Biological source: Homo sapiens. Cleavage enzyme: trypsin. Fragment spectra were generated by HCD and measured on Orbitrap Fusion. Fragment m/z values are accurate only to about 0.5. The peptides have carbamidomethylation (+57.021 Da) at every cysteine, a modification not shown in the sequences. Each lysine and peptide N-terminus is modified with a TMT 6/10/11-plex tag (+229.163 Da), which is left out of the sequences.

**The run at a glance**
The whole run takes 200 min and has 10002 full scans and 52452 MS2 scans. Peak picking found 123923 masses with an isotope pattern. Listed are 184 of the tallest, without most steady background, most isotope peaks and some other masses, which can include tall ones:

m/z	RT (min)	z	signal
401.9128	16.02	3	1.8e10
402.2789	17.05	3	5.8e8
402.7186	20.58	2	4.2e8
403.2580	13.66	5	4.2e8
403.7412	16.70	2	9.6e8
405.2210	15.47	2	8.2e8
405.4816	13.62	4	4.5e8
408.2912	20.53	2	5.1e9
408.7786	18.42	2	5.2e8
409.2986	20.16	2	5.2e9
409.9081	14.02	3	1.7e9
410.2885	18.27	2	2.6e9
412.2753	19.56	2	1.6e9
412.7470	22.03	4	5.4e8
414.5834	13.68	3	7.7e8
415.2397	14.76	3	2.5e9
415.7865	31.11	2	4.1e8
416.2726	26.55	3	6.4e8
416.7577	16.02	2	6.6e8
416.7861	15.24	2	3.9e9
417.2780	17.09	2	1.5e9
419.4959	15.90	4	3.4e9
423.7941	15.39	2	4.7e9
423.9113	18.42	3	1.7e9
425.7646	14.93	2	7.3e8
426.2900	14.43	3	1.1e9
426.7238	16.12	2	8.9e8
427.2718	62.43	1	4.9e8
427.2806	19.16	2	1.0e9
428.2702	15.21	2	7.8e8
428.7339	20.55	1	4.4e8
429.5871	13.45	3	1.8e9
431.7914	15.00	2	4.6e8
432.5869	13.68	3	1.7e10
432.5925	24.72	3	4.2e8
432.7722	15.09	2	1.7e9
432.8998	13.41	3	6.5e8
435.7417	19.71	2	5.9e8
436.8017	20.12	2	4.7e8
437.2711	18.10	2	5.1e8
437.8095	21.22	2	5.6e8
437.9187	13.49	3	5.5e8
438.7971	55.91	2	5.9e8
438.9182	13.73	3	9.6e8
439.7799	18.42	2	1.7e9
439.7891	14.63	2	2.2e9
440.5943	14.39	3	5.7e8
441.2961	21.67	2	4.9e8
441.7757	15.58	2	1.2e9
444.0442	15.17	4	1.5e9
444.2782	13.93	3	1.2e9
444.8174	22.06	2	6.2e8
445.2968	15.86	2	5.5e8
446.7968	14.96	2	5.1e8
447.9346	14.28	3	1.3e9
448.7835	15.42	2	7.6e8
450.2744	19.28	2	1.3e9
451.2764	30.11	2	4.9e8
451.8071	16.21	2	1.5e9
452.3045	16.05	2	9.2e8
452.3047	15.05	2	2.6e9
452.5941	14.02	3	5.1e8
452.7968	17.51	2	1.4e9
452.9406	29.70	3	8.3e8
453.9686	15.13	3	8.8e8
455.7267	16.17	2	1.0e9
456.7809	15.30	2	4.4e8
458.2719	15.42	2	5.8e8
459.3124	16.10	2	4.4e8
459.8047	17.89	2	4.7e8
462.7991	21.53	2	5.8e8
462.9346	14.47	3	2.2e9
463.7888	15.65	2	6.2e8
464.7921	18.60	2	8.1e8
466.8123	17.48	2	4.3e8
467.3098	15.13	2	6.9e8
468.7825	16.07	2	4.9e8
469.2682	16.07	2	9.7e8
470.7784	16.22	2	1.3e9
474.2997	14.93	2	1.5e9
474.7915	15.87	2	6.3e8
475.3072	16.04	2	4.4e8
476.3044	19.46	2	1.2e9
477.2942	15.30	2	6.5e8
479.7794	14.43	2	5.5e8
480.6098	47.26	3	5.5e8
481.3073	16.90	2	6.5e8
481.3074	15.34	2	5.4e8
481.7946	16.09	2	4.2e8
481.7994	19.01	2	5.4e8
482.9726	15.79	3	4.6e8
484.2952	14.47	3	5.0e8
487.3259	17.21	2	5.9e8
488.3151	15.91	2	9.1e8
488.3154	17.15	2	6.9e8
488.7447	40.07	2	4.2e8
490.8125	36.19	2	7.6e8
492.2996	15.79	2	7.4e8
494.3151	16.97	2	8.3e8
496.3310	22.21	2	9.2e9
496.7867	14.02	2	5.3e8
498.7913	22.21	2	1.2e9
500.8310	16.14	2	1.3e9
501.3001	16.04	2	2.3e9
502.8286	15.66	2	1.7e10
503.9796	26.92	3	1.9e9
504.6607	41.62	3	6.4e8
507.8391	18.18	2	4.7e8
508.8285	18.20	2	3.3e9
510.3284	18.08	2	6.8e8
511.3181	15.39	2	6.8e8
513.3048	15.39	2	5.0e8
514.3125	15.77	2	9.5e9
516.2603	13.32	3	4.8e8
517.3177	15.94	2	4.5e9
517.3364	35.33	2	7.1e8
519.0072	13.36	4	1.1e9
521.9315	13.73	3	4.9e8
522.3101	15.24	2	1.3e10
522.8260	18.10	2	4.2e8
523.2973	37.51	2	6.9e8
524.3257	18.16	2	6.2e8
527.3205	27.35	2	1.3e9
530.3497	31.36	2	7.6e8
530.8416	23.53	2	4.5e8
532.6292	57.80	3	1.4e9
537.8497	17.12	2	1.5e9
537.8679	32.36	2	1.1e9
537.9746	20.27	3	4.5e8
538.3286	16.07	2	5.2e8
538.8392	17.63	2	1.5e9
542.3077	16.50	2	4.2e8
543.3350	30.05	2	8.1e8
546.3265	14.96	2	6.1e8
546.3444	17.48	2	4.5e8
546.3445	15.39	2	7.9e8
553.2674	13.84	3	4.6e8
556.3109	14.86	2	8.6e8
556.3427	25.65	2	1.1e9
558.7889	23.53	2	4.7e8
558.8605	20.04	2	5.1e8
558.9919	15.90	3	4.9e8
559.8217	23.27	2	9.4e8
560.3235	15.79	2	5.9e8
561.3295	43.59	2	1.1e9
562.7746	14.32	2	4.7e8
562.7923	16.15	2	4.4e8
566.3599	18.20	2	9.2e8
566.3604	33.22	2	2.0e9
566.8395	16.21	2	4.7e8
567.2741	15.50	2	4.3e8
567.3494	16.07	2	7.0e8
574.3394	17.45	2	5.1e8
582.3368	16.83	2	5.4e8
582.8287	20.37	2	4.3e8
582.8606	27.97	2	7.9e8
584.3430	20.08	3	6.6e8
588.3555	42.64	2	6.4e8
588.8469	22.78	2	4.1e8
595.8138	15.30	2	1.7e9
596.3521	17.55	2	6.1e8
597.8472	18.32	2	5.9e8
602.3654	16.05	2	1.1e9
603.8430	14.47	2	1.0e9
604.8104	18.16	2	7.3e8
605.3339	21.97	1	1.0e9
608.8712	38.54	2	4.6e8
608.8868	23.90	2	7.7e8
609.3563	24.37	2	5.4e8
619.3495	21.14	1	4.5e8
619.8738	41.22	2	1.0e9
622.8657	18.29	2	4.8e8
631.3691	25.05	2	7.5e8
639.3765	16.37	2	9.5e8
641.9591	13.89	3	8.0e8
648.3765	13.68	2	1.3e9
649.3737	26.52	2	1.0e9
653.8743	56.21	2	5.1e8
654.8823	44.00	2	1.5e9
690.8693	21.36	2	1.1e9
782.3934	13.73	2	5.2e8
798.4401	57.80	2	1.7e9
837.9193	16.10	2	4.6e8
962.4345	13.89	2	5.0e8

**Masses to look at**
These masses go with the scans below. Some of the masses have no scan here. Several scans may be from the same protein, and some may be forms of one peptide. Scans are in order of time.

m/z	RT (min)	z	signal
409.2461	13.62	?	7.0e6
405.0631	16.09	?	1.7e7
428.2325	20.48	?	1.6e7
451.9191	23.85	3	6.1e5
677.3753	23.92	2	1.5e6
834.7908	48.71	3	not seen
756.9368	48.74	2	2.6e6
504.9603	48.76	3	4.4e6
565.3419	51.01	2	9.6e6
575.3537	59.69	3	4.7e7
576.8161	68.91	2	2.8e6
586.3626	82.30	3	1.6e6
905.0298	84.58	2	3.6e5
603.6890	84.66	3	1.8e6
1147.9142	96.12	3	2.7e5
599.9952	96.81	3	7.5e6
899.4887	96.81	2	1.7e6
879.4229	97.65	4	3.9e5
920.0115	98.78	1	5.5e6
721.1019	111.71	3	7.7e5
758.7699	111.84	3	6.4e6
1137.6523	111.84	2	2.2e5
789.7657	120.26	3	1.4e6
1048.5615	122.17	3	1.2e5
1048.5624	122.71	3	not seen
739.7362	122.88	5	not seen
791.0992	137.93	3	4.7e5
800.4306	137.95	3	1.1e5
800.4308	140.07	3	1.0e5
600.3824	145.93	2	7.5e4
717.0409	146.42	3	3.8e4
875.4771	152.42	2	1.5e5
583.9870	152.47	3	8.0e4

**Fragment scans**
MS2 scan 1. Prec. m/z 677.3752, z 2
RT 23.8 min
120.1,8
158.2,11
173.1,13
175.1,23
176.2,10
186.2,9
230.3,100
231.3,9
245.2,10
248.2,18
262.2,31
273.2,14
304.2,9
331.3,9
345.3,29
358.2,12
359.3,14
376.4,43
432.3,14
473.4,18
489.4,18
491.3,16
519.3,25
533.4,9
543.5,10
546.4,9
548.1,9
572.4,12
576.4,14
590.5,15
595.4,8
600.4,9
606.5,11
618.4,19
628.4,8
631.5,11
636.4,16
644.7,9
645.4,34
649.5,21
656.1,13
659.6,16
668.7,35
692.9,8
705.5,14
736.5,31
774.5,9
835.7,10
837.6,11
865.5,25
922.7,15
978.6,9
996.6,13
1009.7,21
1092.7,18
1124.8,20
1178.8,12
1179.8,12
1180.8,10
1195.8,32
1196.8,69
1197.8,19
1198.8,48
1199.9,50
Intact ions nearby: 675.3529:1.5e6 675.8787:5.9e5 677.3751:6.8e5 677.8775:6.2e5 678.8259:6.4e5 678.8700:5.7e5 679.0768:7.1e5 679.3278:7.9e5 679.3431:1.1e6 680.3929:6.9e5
Assignment: DSSVSCIK [99%]
Identified fragments: b1 = 345.3, y1-17 = 359.3, y1 = 376.4, b2 = 432.3, y2 = 489.4, a3 = 491.3, b3 = 519.3, b4-18 = 600.4, b4 = 618.4, y3-18 = 631.5, y3 = 649.5, precursor-18(2+) = 668.7, b5 = 705.5, y4 = 736.5, b6 = 865.5, y6 = 922.7, b7 = 978.6, y7 = 1009.7

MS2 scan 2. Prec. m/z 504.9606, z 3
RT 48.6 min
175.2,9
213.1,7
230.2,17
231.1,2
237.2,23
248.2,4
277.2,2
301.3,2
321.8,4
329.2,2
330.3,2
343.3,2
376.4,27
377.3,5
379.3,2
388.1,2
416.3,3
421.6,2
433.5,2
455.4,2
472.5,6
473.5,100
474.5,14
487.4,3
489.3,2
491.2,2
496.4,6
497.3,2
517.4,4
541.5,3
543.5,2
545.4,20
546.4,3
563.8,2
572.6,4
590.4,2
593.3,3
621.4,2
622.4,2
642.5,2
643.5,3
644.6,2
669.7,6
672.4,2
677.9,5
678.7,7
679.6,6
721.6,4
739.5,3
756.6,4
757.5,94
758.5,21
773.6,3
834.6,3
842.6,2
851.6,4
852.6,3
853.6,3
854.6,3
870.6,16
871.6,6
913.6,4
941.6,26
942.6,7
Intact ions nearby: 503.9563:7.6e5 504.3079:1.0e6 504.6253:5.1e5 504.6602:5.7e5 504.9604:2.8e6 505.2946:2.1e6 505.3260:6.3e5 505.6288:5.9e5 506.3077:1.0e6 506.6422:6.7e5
Assignment: GEEPDIAVPK [99%]
Identified fragments: y2(2+) = 237.2, y1 = 376.4, y1 M+1 = 377.3, b2 = 416.3, y2 = 473.5, y2 M+1 = 474.5, a3 = 517.4, b3 = 545.4, b3 M+1 = 546.4, y3 = 572.6, b4 = 642.5, y4 = 643.5, y5 = 756.6, b5 = 757.5, b5 M+1 = 758.5, b6 = 870.6, b7 = 941.6, b7 M+1 = 942.6

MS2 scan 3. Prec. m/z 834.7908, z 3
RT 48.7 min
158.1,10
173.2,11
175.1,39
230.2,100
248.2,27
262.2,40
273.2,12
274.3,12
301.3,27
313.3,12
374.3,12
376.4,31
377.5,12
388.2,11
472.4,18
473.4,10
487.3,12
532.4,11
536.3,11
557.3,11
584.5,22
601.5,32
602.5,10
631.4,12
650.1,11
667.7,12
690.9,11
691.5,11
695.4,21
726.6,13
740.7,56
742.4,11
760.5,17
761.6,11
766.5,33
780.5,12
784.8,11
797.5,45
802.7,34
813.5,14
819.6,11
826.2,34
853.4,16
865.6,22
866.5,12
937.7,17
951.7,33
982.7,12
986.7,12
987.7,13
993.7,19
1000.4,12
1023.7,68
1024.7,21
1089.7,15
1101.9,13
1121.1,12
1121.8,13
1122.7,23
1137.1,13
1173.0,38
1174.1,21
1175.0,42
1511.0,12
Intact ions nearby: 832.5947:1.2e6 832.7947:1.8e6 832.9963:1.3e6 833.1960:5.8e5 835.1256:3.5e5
Assignment: ASGSYAVQEKPEPVPLESR [99%]
Identified fragments: y1-17 = 158.1, y1 = 175.1, y2 = 262.2, a1 = 273.2, b1 = 301.3, y3-17 = 374.3, b2 = 388.2, y4-17 = 487.3, b4 = 532.4, y5 = 601.5, y5 M+1 = 602.5, y10(2+) = 690.9, b5 = 695.4, b10(2+) = 740.7, b6 = 766.5, y7 = 797.5, y12(2+) = 819.6, b12(2+) = 853.4, b7 = 865.6, b7 M+1 = 866.5, b14(2+) = 951.7, b8 = 993.7, b15(2+) = 1000.4, y9 = 1023.7, y9 M+1 = 1024.7, y18(2+) = 1101.9, b17(2+) = 1121.1, b9 = 1122.7

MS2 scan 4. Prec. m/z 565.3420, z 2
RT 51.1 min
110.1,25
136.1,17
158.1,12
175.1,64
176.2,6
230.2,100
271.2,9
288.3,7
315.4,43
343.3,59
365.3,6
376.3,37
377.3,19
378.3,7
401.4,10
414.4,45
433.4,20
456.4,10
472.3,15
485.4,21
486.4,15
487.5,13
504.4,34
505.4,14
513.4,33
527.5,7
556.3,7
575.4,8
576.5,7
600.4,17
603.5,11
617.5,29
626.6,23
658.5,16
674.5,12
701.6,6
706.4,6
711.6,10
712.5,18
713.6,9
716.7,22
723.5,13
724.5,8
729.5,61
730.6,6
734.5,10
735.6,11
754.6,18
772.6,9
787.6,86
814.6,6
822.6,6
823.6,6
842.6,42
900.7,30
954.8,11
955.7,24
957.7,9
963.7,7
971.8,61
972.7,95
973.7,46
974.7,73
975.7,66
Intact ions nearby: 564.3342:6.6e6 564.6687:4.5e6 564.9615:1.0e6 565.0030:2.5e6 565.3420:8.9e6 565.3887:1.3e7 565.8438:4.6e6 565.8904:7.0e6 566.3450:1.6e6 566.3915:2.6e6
Assignment: LEQELLR [85%]; LEQEIIR [15%]
I/L variants: identical fragment masses.
Identified fragments under the best match: y1 = 175.1, y2 = 288.3, a1 = 315.4, b1 = 343.3, y3 = 401.4, b2 = 472.3, precursor-18(2+) = 556.3, b3 = 600.4, y5 = 658.5, a4 = 701.6, b4-18 = 711.6, b4-17 = 712.5, b4-17 M+1 = 713.6, b4 = 729.5, b4 M+1 = 730.6, y6 = 787.6, a5 = 814.6, b5 = 842.6, b6 = 955.7

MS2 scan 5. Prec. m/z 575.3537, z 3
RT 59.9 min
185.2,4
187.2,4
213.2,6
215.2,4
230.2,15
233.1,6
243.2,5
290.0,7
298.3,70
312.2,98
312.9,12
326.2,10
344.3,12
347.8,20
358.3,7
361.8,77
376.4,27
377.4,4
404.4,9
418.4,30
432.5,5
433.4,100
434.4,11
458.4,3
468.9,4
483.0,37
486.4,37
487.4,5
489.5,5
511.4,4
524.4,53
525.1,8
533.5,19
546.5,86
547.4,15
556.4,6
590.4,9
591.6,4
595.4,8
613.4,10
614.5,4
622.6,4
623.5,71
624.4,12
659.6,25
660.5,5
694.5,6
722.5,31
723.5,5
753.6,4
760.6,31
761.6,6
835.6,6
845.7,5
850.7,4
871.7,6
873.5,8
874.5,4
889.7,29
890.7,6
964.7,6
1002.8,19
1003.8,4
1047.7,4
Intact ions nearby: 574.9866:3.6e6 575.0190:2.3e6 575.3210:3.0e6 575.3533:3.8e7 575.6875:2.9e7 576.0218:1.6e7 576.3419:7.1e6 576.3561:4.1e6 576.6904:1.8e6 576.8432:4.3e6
Assignment: QQHVIETLIGK [99%]
Identified fragments: b3(2+) = 312.2, b1 = 358.3, b4(2+) = 361.8, y1 = 376.4, y1 M+1 = 377.4, b5(2+) = 418.4, y2 = 433.4, y2 M+1 = 434.4, a2 = 458.4, b6(2+) = 483.0, b2 = 486.4, b2 M+1 = 487.4, b7-18(2+) = 524.4, b7(2+) = 533.5, y3 = 546.5, y3 M+1 = 547.4, a3 = 595.4, b3 = 623.5, b3 M+1 = 624.4, y4 = 659.6, y4 M+1 = 660.5, a4 = 694.5, b4 = 722.5, b4 M+1 = 723.5, y5 = 760.6, y5 M+1 = 761.6, b5 = 835.6, y6-18 = 871.7, y6 = 889.7, y6 M+1 = 890.7, b6 = 964.7, y7 = 1002.8, y7 M+1 = 1003.8, b7-18 = 1047.7

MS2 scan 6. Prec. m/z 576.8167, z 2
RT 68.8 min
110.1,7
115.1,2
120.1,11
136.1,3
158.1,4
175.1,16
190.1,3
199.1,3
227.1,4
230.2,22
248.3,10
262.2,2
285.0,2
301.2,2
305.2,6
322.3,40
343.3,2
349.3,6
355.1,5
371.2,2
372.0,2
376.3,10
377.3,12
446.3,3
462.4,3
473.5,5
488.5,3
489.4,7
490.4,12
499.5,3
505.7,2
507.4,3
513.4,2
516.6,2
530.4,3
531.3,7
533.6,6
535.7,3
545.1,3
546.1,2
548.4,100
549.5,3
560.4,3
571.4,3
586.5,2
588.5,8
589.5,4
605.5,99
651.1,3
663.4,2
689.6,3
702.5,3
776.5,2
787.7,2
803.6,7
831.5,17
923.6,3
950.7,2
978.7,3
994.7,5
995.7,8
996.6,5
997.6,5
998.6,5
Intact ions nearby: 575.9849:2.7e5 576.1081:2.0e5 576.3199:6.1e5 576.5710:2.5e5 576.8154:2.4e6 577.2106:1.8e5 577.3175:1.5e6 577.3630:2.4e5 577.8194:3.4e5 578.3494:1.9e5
Assignment: FLDPEFR [99%]
Identified fragments: F immonium = 120.1, y1-17 = 158.1, y1 = 175.1, y2 = 322.3, a1 = 349.3, b1 = 377.3, a2 = 462.4, b2 = 490.4, y4-17 = 531.3, y4 = 548.4, y4 M+1 = 549.5, b3 = 605.5, y5 = 663.4, b4 = 702.5, y6 = 776.5, b5 = 831.5, b6 = 978.7

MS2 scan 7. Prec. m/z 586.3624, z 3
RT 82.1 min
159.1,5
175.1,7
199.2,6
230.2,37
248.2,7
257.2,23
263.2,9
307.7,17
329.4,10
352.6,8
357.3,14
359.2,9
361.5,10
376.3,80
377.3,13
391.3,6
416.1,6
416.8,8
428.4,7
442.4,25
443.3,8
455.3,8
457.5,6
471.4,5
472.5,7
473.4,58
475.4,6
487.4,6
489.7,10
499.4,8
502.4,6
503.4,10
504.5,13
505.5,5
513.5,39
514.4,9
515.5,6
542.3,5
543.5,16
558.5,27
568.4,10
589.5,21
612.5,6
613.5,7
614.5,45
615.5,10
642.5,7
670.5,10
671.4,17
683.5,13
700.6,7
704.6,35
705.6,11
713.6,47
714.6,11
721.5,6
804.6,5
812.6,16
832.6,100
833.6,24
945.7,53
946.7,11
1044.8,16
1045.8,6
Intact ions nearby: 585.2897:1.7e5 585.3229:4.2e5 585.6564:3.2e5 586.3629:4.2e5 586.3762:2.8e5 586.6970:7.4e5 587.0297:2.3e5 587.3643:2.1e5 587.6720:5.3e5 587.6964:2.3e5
Assignment: VIFDQLVVTHK [99%]
Identified fragments: b1 = 329.4, y4(2+) = 357.3, y1 = 376.3, y1 M+1 = 377.3, b5(2+) = 416.8, b2 = 442.4, b2 M+1 = 443.3, b6(2+) = 473.4, y2 = 513.5, y2 M+1 = 514.4, b3 = 589.5, y3 = 614.5, y3 M+1 = 615.5, b4 = 704.6, b4 M+1 = 705.6, y4 = 713.6, y4 M+1 = 714.6, y5 = 812.6, b5 = 832.6, b5 M+1 = 833.6, b6 = 945.7, b6 M+1 = 946.7, b7 = 1044.8, b7 M+1 = 1045.8

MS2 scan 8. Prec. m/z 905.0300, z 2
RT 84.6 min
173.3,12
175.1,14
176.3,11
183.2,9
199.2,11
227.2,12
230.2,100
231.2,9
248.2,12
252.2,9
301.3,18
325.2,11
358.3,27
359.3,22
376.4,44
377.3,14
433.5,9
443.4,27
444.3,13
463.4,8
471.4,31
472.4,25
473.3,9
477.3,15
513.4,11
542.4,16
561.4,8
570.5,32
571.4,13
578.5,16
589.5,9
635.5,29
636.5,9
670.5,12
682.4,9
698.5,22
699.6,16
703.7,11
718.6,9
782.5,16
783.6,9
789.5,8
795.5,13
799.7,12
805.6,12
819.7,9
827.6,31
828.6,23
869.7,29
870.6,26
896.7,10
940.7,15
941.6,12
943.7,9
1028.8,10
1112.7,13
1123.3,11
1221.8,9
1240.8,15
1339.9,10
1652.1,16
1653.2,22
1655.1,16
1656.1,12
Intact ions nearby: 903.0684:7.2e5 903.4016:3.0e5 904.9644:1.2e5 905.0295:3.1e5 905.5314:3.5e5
Assignment: AGLVQEISFGTTK [99%]
Identified fragments: b1 = 301.3, b2 = 358.3, y1 = 376.4, y1 M+1 = 377.3, a3 = 443.4, b3 = 471.4, y2 = 477.3, a4 = 542.4, y3-17 = 561.4, b4 = 570.5, b4 M+1 = 571.4, y3 = 578.5, y4 = 635.5, y4 M+1 = 636.5, a5 = 670.5, b5 = 698.5, y5 = 782.5, y5 M+1 = 783.6, b6 = 827.6, y6 = 869.7, b7 = 940.7

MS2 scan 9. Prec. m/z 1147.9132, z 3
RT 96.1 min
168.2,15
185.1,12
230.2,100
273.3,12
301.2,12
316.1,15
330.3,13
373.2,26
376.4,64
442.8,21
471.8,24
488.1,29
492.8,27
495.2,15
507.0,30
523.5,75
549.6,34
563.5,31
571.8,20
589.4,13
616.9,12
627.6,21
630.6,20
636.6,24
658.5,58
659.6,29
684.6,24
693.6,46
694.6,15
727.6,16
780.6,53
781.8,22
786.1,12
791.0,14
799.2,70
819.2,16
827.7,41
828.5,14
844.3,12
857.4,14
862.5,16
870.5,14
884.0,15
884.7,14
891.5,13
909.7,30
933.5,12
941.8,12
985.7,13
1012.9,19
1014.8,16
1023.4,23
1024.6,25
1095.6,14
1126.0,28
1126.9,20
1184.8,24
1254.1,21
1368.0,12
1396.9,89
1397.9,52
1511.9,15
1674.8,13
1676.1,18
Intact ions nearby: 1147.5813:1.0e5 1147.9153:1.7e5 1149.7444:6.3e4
Assignment: AKPEGALQNNDGLYDPDCDESGLFK picked at isotope +1 [90%]
Identified fragments: a1 = 273.3, b1 = 301.2, y1 = 376.4, b4(2+) = 442.8, b5(2+) = 471.8, b6(2+) = 507.0, y2 = 523.5, b7(2+) = 563.5, b8(2+) = 627.6, a2 = 630.6, y3 = 636.6, b2 = 658.5, b2 M+1 = 659.6, b9(2+) = 684.6, y4 = 693.6, y4 M+1 = 694.6, a3 = 727.6, y5 = 780.6, y5 M+1 = 781.8, b11(2+) = 799.2, b12(2+) = 827.7, b13(2+) = 884.0, b4 = 884.7, y6 = 909.7, b5 = 941.8, b6 = 1012.9, b15(2+) = 1023.4, y7 = 1024.6, b7 = 1126.0, b7 M+1 = 1126.9, y8 = 1184.8, b8 = 1254.1, b9 = 1368.0, y10 = 1396.9, y10 M+1 = 1397.9, y11 = 1511.9, y12 = 1674.8

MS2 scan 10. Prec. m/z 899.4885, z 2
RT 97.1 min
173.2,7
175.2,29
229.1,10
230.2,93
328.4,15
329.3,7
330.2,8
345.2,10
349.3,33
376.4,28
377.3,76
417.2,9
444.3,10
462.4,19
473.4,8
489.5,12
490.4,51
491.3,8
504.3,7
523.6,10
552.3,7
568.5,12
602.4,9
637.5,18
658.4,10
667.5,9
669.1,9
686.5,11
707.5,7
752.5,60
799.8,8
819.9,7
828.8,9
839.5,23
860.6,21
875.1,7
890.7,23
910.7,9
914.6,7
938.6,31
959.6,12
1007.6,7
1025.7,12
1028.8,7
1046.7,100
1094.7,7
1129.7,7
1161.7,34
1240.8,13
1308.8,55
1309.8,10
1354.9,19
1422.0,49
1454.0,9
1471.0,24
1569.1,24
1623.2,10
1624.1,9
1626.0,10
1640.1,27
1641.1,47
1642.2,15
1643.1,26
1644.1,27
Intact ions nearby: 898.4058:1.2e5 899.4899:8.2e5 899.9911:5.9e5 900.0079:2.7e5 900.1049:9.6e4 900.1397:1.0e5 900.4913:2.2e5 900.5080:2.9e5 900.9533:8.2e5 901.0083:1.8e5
Assignment: FLFDSVSSQNVGLR [99%]
Identified fragments: y1 = 175.2, y3 = 345.2, a1 = 349.3, b1 = 377.3, y4 = 444.3, a2 = 462.4, b2-17 = 473.4, b2 = 490.4, b2 M+1 = 491.3, b3 = 637.5, y6 = 686.5, b4 = 752.5, b5 = 839.5, y8 = 860.6, precursor-18(2+) = 890.7, a6 = 910.7, b6 = 938.6, y9 = 959.6, b7-18 = 1007.6, b7 = 1025.7, y10-18 = 1028.8, y10 = 1046.7, b8-18 = 1094.7, y11 = 1161.7, b9 = 1240.8, y12 = 1308.8, y12 M+1 = 1309.8, b10 = 1354.9, y13 = 1422.0

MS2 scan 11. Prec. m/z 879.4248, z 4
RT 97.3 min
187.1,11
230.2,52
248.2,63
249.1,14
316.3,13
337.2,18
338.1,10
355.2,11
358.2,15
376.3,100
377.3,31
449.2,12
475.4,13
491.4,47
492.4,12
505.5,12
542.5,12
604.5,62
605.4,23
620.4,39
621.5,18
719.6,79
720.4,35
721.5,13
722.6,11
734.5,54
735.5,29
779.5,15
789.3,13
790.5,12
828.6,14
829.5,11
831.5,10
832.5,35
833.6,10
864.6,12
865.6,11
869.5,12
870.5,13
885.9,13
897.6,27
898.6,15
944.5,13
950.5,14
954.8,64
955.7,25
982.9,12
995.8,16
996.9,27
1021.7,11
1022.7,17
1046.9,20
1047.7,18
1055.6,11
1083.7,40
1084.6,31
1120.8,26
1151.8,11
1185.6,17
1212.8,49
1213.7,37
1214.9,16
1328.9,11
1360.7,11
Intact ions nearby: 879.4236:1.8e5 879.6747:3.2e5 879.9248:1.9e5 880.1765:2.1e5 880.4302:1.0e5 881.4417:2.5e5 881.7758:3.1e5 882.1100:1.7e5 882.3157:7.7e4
Assignment: no confident match

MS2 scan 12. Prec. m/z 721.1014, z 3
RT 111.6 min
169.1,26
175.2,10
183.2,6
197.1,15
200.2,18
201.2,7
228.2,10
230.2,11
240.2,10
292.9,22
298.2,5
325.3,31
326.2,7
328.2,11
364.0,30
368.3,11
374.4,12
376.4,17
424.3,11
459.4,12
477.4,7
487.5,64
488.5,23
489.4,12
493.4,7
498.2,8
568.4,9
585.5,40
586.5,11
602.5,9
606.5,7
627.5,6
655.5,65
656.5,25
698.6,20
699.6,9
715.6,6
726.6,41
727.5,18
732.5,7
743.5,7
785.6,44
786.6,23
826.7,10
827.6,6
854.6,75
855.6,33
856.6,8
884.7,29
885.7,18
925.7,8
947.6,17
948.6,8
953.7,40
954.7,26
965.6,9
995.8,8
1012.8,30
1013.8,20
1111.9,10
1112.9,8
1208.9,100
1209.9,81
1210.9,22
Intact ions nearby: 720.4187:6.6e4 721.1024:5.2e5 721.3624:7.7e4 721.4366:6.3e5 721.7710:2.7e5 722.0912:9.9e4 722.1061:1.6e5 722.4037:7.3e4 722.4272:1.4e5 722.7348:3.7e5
Assignment: GSIPAAQVPVQVSIPSLIR [99%]
Identified fragments: y1 = 175.2, b6(2+) = 364.0, b2 = 374.4, a3 = 459.4, b8(2+) = 477.4, b3 = 487.5, y4 = 488.5, y9-18(2+) = 498.2, y5-17 = 568.4, y5 = 585.5, y5 M+1 = 586.5, a5 = 627.5, b5 = 655.5, b5 M+1 = 656.5, y6 = 698.6, y6 M+1 = 699.6, b6 = 726.6, b6 M+1 = 727.5, b13(2+) = 732.5, y7 = 785.6, y7 M+1 = 786.6, a7 = 826.7, b7 = 854.6, b7 M+1 = 855.6, y8 = 884.7, y8 M+1 = 885.7, a8 = 925.7, b8 = 953.7, b8 M+1 = 954.7, y9-17 = 995.8, y9 = 1012.8, y9 M+1 = 1013.8, y10 = 1111.9, y10 M+1 = 1112.9, y11 = 1208.9, y11 M+1 = 1209.9

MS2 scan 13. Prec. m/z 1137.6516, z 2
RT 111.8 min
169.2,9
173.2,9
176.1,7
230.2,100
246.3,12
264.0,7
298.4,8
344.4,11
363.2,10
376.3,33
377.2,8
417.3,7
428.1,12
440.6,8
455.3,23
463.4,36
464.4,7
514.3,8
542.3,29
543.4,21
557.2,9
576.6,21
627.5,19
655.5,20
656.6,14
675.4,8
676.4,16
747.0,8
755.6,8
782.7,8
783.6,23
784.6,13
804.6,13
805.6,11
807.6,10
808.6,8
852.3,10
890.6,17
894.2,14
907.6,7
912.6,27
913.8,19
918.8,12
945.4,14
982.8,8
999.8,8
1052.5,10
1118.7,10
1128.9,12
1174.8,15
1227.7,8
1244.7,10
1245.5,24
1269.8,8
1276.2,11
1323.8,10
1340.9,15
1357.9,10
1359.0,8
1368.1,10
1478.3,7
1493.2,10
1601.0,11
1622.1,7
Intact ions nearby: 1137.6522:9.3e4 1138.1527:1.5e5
Assignment: PQSIQESTGSIIEVLSK [99%]
Identified fragments: y1 = 376.3, y1 M+1 = 377.2, b2 = 455.3, y2 = 463.4, y2 M+1 = 464.4, a3 = 514.3, b3 = 542.3, y3 = 576.6, a4 = 627.5, b4 = 655.5, y4 = 675.4, a5 = 755.6, b5 = 783.6, b5 M+1 = 784.6, y5 = 804.6, b6 = 912.6, b6 M+1 = 913.8, b7-17 = 982.8, b7 = 999.8, precursor-18(2+) = 1128.9, y9 = 1174.8, b10-17 = 1227.7, b10 = 1244.7, b11 = 1357.9, b11 M+1 = 1359.0

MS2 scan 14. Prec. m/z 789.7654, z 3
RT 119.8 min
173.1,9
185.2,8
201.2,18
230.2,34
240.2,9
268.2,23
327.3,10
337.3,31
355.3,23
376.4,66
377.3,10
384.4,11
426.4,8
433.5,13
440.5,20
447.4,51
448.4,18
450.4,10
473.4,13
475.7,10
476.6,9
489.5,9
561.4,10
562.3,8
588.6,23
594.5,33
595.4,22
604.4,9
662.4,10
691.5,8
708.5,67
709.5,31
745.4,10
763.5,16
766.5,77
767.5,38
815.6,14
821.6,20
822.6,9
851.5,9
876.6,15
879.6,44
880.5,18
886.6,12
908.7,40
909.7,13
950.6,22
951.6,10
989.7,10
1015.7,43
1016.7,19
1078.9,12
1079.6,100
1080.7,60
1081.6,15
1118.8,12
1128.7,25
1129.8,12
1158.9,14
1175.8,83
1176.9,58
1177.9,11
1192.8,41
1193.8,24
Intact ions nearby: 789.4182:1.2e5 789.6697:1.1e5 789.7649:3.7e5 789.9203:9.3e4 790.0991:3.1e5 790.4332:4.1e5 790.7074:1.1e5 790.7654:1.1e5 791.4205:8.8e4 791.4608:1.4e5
Assignment: SMM[Oxidation]GGGLAEIPGLSINFAK [90%]; SM[Oxidation]MGGGLAEIPGLSINFAK [10%]
Localization is not certain.
Identified fragments under the best match: y1 = 376.4, y1 M+1 = 377.3, y2 = 447.4, y9(2+) = 588.6, y3 = 594.5, b5-18 or y4-17 = 691.5, y4 = 708.5, y12(2+) = 745.4, b6 = 766.5, b6 M+1 = 767.5, y5 = 821.6, y5 M+1 = 822.6, b7 = 879.6, b7 M+1 = 880.5, y6 = 908.7, y6 M+1 = 909.7, b8 = 950.6, b8 M+1 = 951.6, y8 = 1078.9, b9 = 1079.6, b9 M+1 = 1080.7, y9 = 1175.8, y9 M+1 = 1176.9, b10 = 1192.8, b10 M+1 = 1193.8

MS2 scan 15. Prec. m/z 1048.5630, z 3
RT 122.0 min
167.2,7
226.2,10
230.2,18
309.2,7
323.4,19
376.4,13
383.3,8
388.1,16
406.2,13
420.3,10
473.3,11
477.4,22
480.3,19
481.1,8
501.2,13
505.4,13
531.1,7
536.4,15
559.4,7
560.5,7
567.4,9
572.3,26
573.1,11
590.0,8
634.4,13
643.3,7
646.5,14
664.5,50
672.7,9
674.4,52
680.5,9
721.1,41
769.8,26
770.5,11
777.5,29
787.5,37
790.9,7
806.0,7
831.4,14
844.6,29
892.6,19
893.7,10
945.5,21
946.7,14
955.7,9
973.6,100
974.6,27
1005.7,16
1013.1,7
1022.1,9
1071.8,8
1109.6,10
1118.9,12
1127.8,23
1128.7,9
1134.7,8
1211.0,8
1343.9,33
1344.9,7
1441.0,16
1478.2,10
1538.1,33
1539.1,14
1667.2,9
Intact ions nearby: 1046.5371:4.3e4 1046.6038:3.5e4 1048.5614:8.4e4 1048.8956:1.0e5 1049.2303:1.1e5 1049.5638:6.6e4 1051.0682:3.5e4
Assignment: SELDLGEPGPPGVEPPPQLLDIQCK [99%]
Identified fragments: y1 = 376.4, y2 = 536.4, b3 = 559.4, y3-18 or a4 = 646.5, y3 = 664.5, y9(2+) = 672.7, b4 = 674.4, y10(2+) = 721.1, y11(2+) = 769.8, y4 = 777.5, b5 = 787.5, b6 = 844.6, y5 = 892.6, y5 M+1 = 893.7, b7 = 973.6, b7 M+1 = 974.6, y6 = 1005.7, b9-18 = 1109.6, y7 = 1118.9, b9 = 1127.8, b9 M+1 = 1128.7, y9 = 1343.9, y9 M+1 = 1344.9, y10 = 1441.0, y11 = 1538.1, y11 M+1 = 1539.1, y12 = 1667.2

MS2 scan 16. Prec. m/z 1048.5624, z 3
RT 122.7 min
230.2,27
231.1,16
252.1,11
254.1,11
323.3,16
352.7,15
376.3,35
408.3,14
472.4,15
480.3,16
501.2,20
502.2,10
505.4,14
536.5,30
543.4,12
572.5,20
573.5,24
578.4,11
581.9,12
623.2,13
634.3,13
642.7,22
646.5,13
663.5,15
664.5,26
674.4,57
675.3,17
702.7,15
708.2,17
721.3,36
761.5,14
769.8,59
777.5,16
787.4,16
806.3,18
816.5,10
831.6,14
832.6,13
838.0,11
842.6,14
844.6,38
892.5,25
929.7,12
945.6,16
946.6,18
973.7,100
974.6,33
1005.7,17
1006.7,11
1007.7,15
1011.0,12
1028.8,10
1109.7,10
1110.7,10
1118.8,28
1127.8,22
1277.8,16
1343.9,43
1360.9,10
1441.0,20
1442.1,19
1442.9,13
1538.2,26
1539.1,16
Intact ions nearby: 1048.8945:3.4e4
Same precursor as scan 15. Recurring here: that scan's y5, y6, y7, y9, y10, y10(2+), y11 and y11(2+).
Assignment: SELDLGEPGPPGVEPPPQLLDIQCK [99%]
Identified fragments: y1 = 376.3, y2 = 536.5, y3-18 or a4 = 646.5, y3 = 664.5, b4 = 674.4, b4 M+1 = 675.3, y10(2+) = 721.3, y11(2+) = 769.8, y4 = 777.5, b6 = 844.6, y5 = 892.5, b7 = 973.7, b7 M+1 = 974.6, y6 = 1005.7, y6 M+1 = 1006.7, y17-18(2+) = 1028.8, b9-18 = 1109.7, y7 = 1118.8, b9 = 1127.8, y9 = 1343.9, y10 = 1441.0, y10 M+1 = 1442.1, y11 = 1538.2, y11 M+1 = 1539.1

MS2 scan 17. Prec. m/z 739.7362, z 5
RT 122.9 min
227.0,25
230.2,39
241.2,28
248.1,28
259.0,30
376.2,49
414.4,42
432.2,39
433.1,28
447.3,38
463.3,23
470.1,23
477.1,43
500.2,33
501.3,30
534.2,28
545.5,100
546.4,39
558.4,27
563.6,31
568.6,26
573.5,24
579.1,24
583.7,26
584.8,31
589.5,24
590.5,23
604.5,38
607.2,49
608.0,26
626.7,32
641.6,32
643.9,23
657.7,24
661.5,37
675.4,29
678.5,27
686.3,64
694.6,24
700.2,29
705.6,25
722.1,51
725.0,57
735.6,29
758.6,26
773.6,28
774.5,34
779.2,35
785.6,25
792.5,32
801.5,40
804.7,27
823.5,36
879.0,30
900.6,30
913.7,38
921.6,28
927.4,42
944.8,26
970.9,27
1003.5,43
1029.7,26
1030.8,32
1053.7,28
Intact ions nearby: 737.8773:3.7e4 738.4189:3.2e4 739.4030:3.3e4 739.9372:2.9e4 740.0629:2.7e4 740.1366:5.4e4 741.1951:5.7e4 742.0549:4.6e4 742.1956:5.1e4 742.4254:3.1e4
Assignment: no confident match

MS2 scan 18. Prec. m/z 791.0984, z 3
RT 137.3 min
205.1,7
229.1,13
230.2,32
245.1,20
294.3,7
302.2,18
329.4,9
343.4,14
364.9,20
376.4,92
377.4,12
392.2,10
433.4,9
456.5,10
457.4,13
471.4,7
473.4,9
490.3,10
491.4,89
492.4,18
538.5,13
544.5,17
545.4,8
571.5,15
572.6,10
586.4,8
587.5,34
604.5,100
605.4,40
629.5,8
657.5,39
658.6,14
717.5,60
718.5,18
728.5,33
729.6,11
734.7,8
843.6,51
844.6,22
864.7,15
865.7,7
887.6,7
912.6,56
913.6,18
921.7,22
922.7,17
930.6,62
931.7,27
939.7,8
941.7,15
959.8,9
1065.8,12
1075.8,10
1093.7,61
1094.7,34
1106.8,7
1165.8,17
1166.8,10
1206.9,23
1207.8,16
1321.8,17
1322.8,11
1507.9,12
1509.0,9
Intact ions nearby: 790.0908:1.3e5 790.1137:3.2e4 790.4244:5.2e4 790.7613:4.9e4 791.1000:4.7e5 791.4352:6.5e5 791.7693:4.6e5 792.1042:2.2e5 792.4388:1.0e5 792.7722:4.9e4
Assignment: LGGSLADSYLDEGFLLDK [99%]
Identified fragments: b5(2+) = 329.4, b1 = 343.4, b6(2+) = 364.9, y1 = 376.4, y1 M+1 = 377.4, b3 = 457.4, y2-18 = 473.4, y2 = 491.4, y2 M+1 = 492.4, b9-18(2+) = 538.5, b4 = 544.5, b4 M+1 = 545.4, y3-18 = 586.4, y3-17 = 587.5, y3 = 604.5, y3 M+1 = 605.4, a5 = 629.5, b5 = 657.5, b5 M+1 = 658.6, y4 = 717.5, y4 M+1 = 718.5, b6 = 728.5, b6 M+1 = 729.6, b7 = 843.6, b7 M+1 = 844.6, y5 = 864.7, y5 M+1 = 865.7, b8-18 = 912.6, b8-18 M+1 = 913.6, y6 = 921.7, b8 = 930.6, b8 M+1 = 931.7, b9 = 1093.7, b9 M+1 = 1094.7, y8 = 1165.8, y8 M+1 = 1166.8, b10 = 1206.9, b10 M+1 = 1207.8, b11 = 1321.8, b11 M+1 = 1322.8, b13 = 1507.9, b13 M+1 = 1509.0

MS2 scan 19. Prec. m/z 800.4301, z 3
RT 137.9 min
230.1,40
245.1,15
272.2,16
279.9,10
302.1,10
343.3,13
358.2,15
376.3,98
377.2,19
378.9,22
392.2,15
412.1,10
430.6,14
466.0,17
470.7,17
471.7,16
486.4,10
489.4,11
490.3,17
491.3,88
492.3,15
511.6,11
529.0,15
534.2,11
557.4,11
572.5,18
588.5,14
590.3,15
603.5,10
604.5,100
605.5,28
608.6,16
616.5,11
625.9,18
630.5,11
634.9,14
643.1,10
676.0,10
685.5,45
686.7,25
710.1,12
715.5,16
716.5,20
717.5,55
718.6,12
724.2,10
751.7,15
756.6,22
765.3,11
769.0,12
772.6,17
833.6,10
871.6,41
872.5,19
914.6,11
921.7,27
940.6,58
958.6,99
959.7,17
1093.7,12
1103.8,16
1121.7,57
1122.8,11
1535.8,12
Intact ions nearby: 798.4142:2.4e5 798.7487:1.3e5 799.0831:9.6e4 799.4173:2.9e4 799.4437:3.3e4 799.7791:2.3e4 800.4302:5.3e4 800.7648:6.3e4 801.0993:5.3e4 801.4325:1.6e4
Against scan 18, the neutral mass is about 28.00 Da heavier. Recurring here: scan 18's b1, y1, y2, y3, y4 and y6. Moved by the same mass: scan 18's b4 to 572.5, b5 to 685.5, b6 to 756.6, b7 to 871.6, b8 to 958.6.
Assignment: LGGS[Formyl]LADSYLDEGFLLDK [85%]; something unlisted [15%]
Identified fragments: b1 = 343.3, y1 = 376.3, y1 M+1 = 377.2, y2 = 491.3, y2 M+1 = 492.3, b4 = 572.5, y3 = 604.5, y3 M+1 = 605.5, b5 = 685.5, b5 M+1 = 686.7, y4 = 717.5, y4 M+1 = 718.6, b6 = 756.6, y11(2+) = 765.3, b7 = 871.6, b7 M+1 = 872.5, y14(2+) = 914.6, y6 = 921.7, b8-18 = 940.6, b8 = 958.6, b8 M+1 = 959.7, b9 = 1121.7, b9 M+1 = 1122.8, b13 = 1535.8

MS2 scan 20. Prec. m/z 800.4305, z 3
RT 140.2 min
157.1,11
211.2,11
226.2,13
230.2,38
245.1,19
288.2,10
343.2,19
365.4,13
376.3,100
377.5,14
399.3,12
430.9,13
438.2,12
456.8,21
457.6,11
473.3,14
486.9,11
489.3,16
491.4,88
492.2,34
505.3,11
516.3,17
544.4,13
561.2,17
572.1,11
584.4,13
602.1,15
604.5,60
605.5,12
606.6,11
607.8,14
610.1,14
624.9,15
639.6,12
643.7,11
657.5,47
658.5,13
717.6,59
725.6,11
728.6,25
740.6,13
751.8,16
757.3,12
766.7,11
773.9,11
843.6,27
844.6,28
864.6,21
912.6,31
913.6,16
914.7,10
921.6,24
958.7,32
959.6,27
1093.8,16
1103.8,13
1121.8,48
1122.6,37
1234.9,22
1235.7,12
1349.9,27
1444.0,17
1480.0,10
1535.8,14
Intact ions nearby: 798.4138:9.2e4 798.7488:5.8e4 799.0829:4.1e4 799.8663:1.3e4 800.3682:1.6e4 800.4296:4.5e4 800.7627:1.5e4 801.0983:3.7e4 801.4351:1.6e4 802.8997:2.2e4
Same precursor as scan 19, but 2 min later. A modification may sit on another residue here, which would move the fragments between the two sites. Shared peaks include that scan's b8, b9, b13, y1, y2, y3, y4 and y6.
Assignment: LGGSLADS[Formyl]YLDEGFLLDK [85%]; something unlisted [15%]
Identified fragments: b1 = 343.2, y1 = 376.3, y1 M+1 = 377.5, y2 = 491.4, y2 M+1 = 492.2, b4 = 544.4, b9(2+) = 561.2, y3 = 604.5, y3 M+1 = 605.5, b5 = 657.5, b5 M+1 = 658.5, y4 = 717.6, b6 = 728.6, b7 = 843.6, y5 = 864.6, y6 = 921.6, b8 = 958.7, b9 = 1121.8, b9 M+1 = 1122.6, b11 = 1349.9, b13 = 1535.8

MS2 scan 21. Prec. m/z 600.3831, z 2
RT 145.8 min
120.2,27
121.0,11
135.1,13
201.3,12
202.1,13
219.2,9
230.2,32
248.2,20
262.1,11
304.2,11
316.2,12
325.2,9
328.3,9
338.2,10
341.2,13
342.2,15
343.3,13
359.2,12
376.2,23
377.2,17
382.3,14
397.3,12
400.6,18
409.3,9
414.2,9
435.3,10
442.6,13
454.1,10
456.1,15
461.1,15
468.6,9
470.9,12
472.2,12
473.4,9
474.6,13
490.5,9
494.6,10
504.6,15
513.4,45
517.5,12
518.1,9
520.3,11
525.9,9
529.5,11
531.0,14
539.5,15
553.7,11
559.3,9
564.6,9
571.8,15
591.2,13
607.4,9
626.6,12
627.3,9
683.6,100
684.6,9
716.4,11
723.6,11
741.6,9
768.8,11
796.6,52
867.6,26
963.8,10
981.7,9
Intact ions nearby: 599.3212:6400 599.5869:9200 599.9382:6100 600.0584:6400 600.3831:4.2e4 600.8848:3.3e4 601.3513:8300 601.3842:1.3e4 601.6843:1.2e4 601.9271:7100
Assignment: LGLLGLANSL [99%]
Identified fragments: y2 = 219.2, y3-17 = 316.2, b1 = 343.3, b2-18 = 382.3, b3 = 513.4, y5 = 517.5, b4 = 626.6, b5 = 683.6, b5 M+1 = 684.6, b6 = 796.6, b7 = 867.6, b8 = 981.7

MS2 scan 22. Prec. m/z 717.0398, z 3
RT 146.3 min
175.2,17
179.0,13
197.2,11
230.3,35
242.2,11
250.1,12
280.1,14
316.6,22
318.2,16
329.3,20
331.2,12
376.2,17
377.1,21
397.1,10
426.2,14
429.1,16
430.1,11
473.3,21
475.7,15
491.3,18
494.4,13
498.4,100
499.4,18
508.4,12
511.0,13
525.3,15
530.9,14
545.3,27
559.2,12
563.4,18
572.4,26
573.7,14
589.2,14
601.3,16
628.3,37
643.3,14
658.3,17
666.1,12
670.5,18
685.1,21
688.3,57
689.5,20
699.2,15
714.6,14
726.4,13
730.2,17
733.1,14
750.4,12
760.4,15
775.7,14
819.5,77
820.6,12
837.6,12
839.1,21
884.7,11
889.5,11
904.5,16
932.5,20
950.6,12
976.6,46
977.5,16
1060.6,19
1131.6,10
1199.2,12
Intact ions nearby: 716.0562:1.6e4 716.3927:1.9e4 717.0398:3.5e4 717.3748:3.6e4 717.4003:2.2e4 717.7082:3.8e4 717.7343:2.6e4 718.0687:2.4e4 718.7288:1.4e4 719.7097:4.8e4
Assignment: VEDDMLQLSEFDPLLR [99%]
Identified fragments: y1 = 175.2, b1 = 329.3, y4 = 498.4, y4 M+1 = 499.4, y9(2+) or a3 = 545.3, y11(2+) = 666.1, b4 = 688.3, b4 M+1 = 689.5, y6 = 760.4, b5 = 819.5, b5 M+1 = 820.6, y7 = 889.5, b6 = 932.5, y8 = 976.6, y8 M+1 = 977.5, b7 = 1060.6

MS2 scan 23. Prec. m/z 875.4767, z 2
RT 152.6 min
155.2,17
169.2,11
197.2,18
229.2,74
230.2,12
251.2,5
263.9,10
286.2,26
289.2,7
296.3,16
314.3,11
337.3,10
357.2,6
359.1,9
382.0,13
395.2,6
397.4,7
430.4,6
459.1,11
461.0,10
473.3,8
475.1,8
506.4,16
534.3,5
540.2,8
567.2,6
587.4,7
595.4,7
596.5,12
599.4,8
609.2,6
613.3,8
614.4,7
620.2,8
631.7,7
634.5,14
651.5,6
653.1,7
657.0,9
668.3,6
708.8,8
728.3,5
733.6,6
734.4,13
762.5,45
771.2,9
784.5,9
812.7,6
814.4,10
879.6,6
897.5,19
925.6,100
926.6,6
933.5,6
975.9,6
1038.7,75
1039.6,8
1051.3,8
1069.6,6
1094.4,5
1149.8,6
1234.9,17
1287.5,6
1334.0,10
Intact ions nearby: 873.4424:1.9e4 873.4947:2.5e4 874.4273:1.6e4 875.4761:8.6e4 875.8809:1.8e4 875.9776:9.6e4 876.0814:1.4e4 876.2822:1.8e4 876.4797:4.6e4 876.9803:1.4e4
Assignment: EFQQYLPVVMGPL [99%]
Identified fragments: y2 = 229.2, y3 = 286.2, b2 = 506.4, b3 = 634.5, b4 = 762.5, b5 = 925.6, b5 M+1 = 926.6, b6 = 1038.7, b6 M+1 = 1039.6, b8 = 1234.9, b9 = 1334.0

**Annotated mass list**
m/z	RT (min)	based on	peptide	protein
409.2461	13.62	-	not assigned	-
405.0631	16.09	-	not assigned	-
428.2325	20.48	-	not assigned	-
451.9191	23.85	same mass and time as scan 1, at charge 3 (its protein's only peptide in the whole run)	DSSVSCIK	ARHGAP11A (rests on one peptide)
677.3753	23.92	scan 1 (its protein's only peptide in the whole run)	DSSVSCIK	ARHGAP11A (rests on one peptide)
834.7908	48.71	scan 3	ASGSYAVQEKPEPVPLESR	NACC2
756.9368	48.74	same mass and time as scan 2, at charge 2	GEEPDIAVPK	CCDC137
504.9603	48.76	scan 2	GEEPDIAVPK	CCDC137
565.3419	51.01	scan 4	LEQELLR	CCDC137 (or a close relative)
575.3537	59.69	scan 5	QQHVIETLIGK	CCT5
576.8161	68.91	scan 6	FLDPEFR	ZNF318
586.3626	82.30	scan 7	VIFDQLVVTHK	CDK5RAP2
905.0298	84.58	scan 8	AGLVQEISFGTTK	CCT5
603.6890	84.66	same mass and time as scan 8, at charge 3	AGLVQEISFGTTK	CCT5
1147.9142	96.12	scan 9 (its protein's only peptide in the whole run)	AKPEGALQNNDGLYDPDCDESGLFK picked at isotope +1	EPCAM (rests on one peptide)
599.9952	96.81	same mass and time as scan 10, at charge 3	FLFDSVSSQNVGLR	IPO5
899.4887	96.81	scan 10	FLFDSVSSQNVGLR	IPO5
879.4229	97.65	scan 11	not assigned	-
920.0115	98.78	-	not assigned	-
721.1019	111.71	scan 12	GSIPAAQVPVQVSIPSLIR	ZNF318
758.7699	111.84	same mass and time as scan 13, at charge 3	PQSIQESTGSIIEVLSK	HSD17B4
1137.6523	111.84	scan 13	PQSIQESTGSIIEVLSK	HSD17B4
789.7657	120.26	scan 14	SMM[Oxidation]GGGLAEIPGLSINFAK (site uncertain)	HSD17B4
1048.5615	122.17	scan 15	SELDLGEPGPPGVEPPPQLLDIQCK	ZNF318
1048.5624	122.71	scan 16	SELDLGEPGPPGVEPPPQLLDIQCK	ZNF318
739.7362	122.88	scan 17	not assigned	-
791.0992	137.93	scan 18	LGGSLADSYLDEGFLLDK	CCT2
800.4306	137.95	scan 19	LGGS[Formyl]LADSYLDEGFLLDK	CCT2
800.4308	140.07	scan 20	LGGSLADS[Formyl]YLDEGFLLDK	CCT2
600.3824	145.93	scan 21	LGLLGLANSL	HSD17B4
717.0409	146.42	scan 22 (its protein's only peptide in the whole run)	VEDDMLQLSEFDPLLR	RNF31 (rests on one peptide)
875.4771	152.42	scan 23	EFQQYLPVVMGPL	IPO5
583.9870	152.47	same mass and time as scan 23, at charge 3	EFQQYLPVVMGPL	IPO5

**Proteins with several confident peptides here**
- Scans 2 and 4: 2 peptides of Coiled-coil domain-containing protein 137 (CCDC137, Q6PK04). These scans cover residues 104-113 and 187-193 of its 289 residues. 1 of the peptides could also come from a close relative.
- Scans 5 and 8: 2 peptides of T-complex protein 1 subunit epsilon (CCT5, P48643). These scans cover residues 356-368 and 503-513 of its 541 residues.
- Scans 6, 12, 15 and 16: 3 peptides of Zinc finger protein 318 (ZNF318, Q5VUA4). These scans cover residues 310-316, 854-872 and 1717-1741 of its 2279 residues.
- Scans 10 and 23: 2 peptides of Importin-5 (IPO5, O00410). These scans cover residues 135-148 and 618-630 of its 1097 residues.
- Scans 13, 14 and 21: 3 peptides of Peroxisomal multifunctional enzyme type 2 (HSD17B4, P51659). These scans cover residues 169-178, 285-301 and 385-403 of its 736 residues.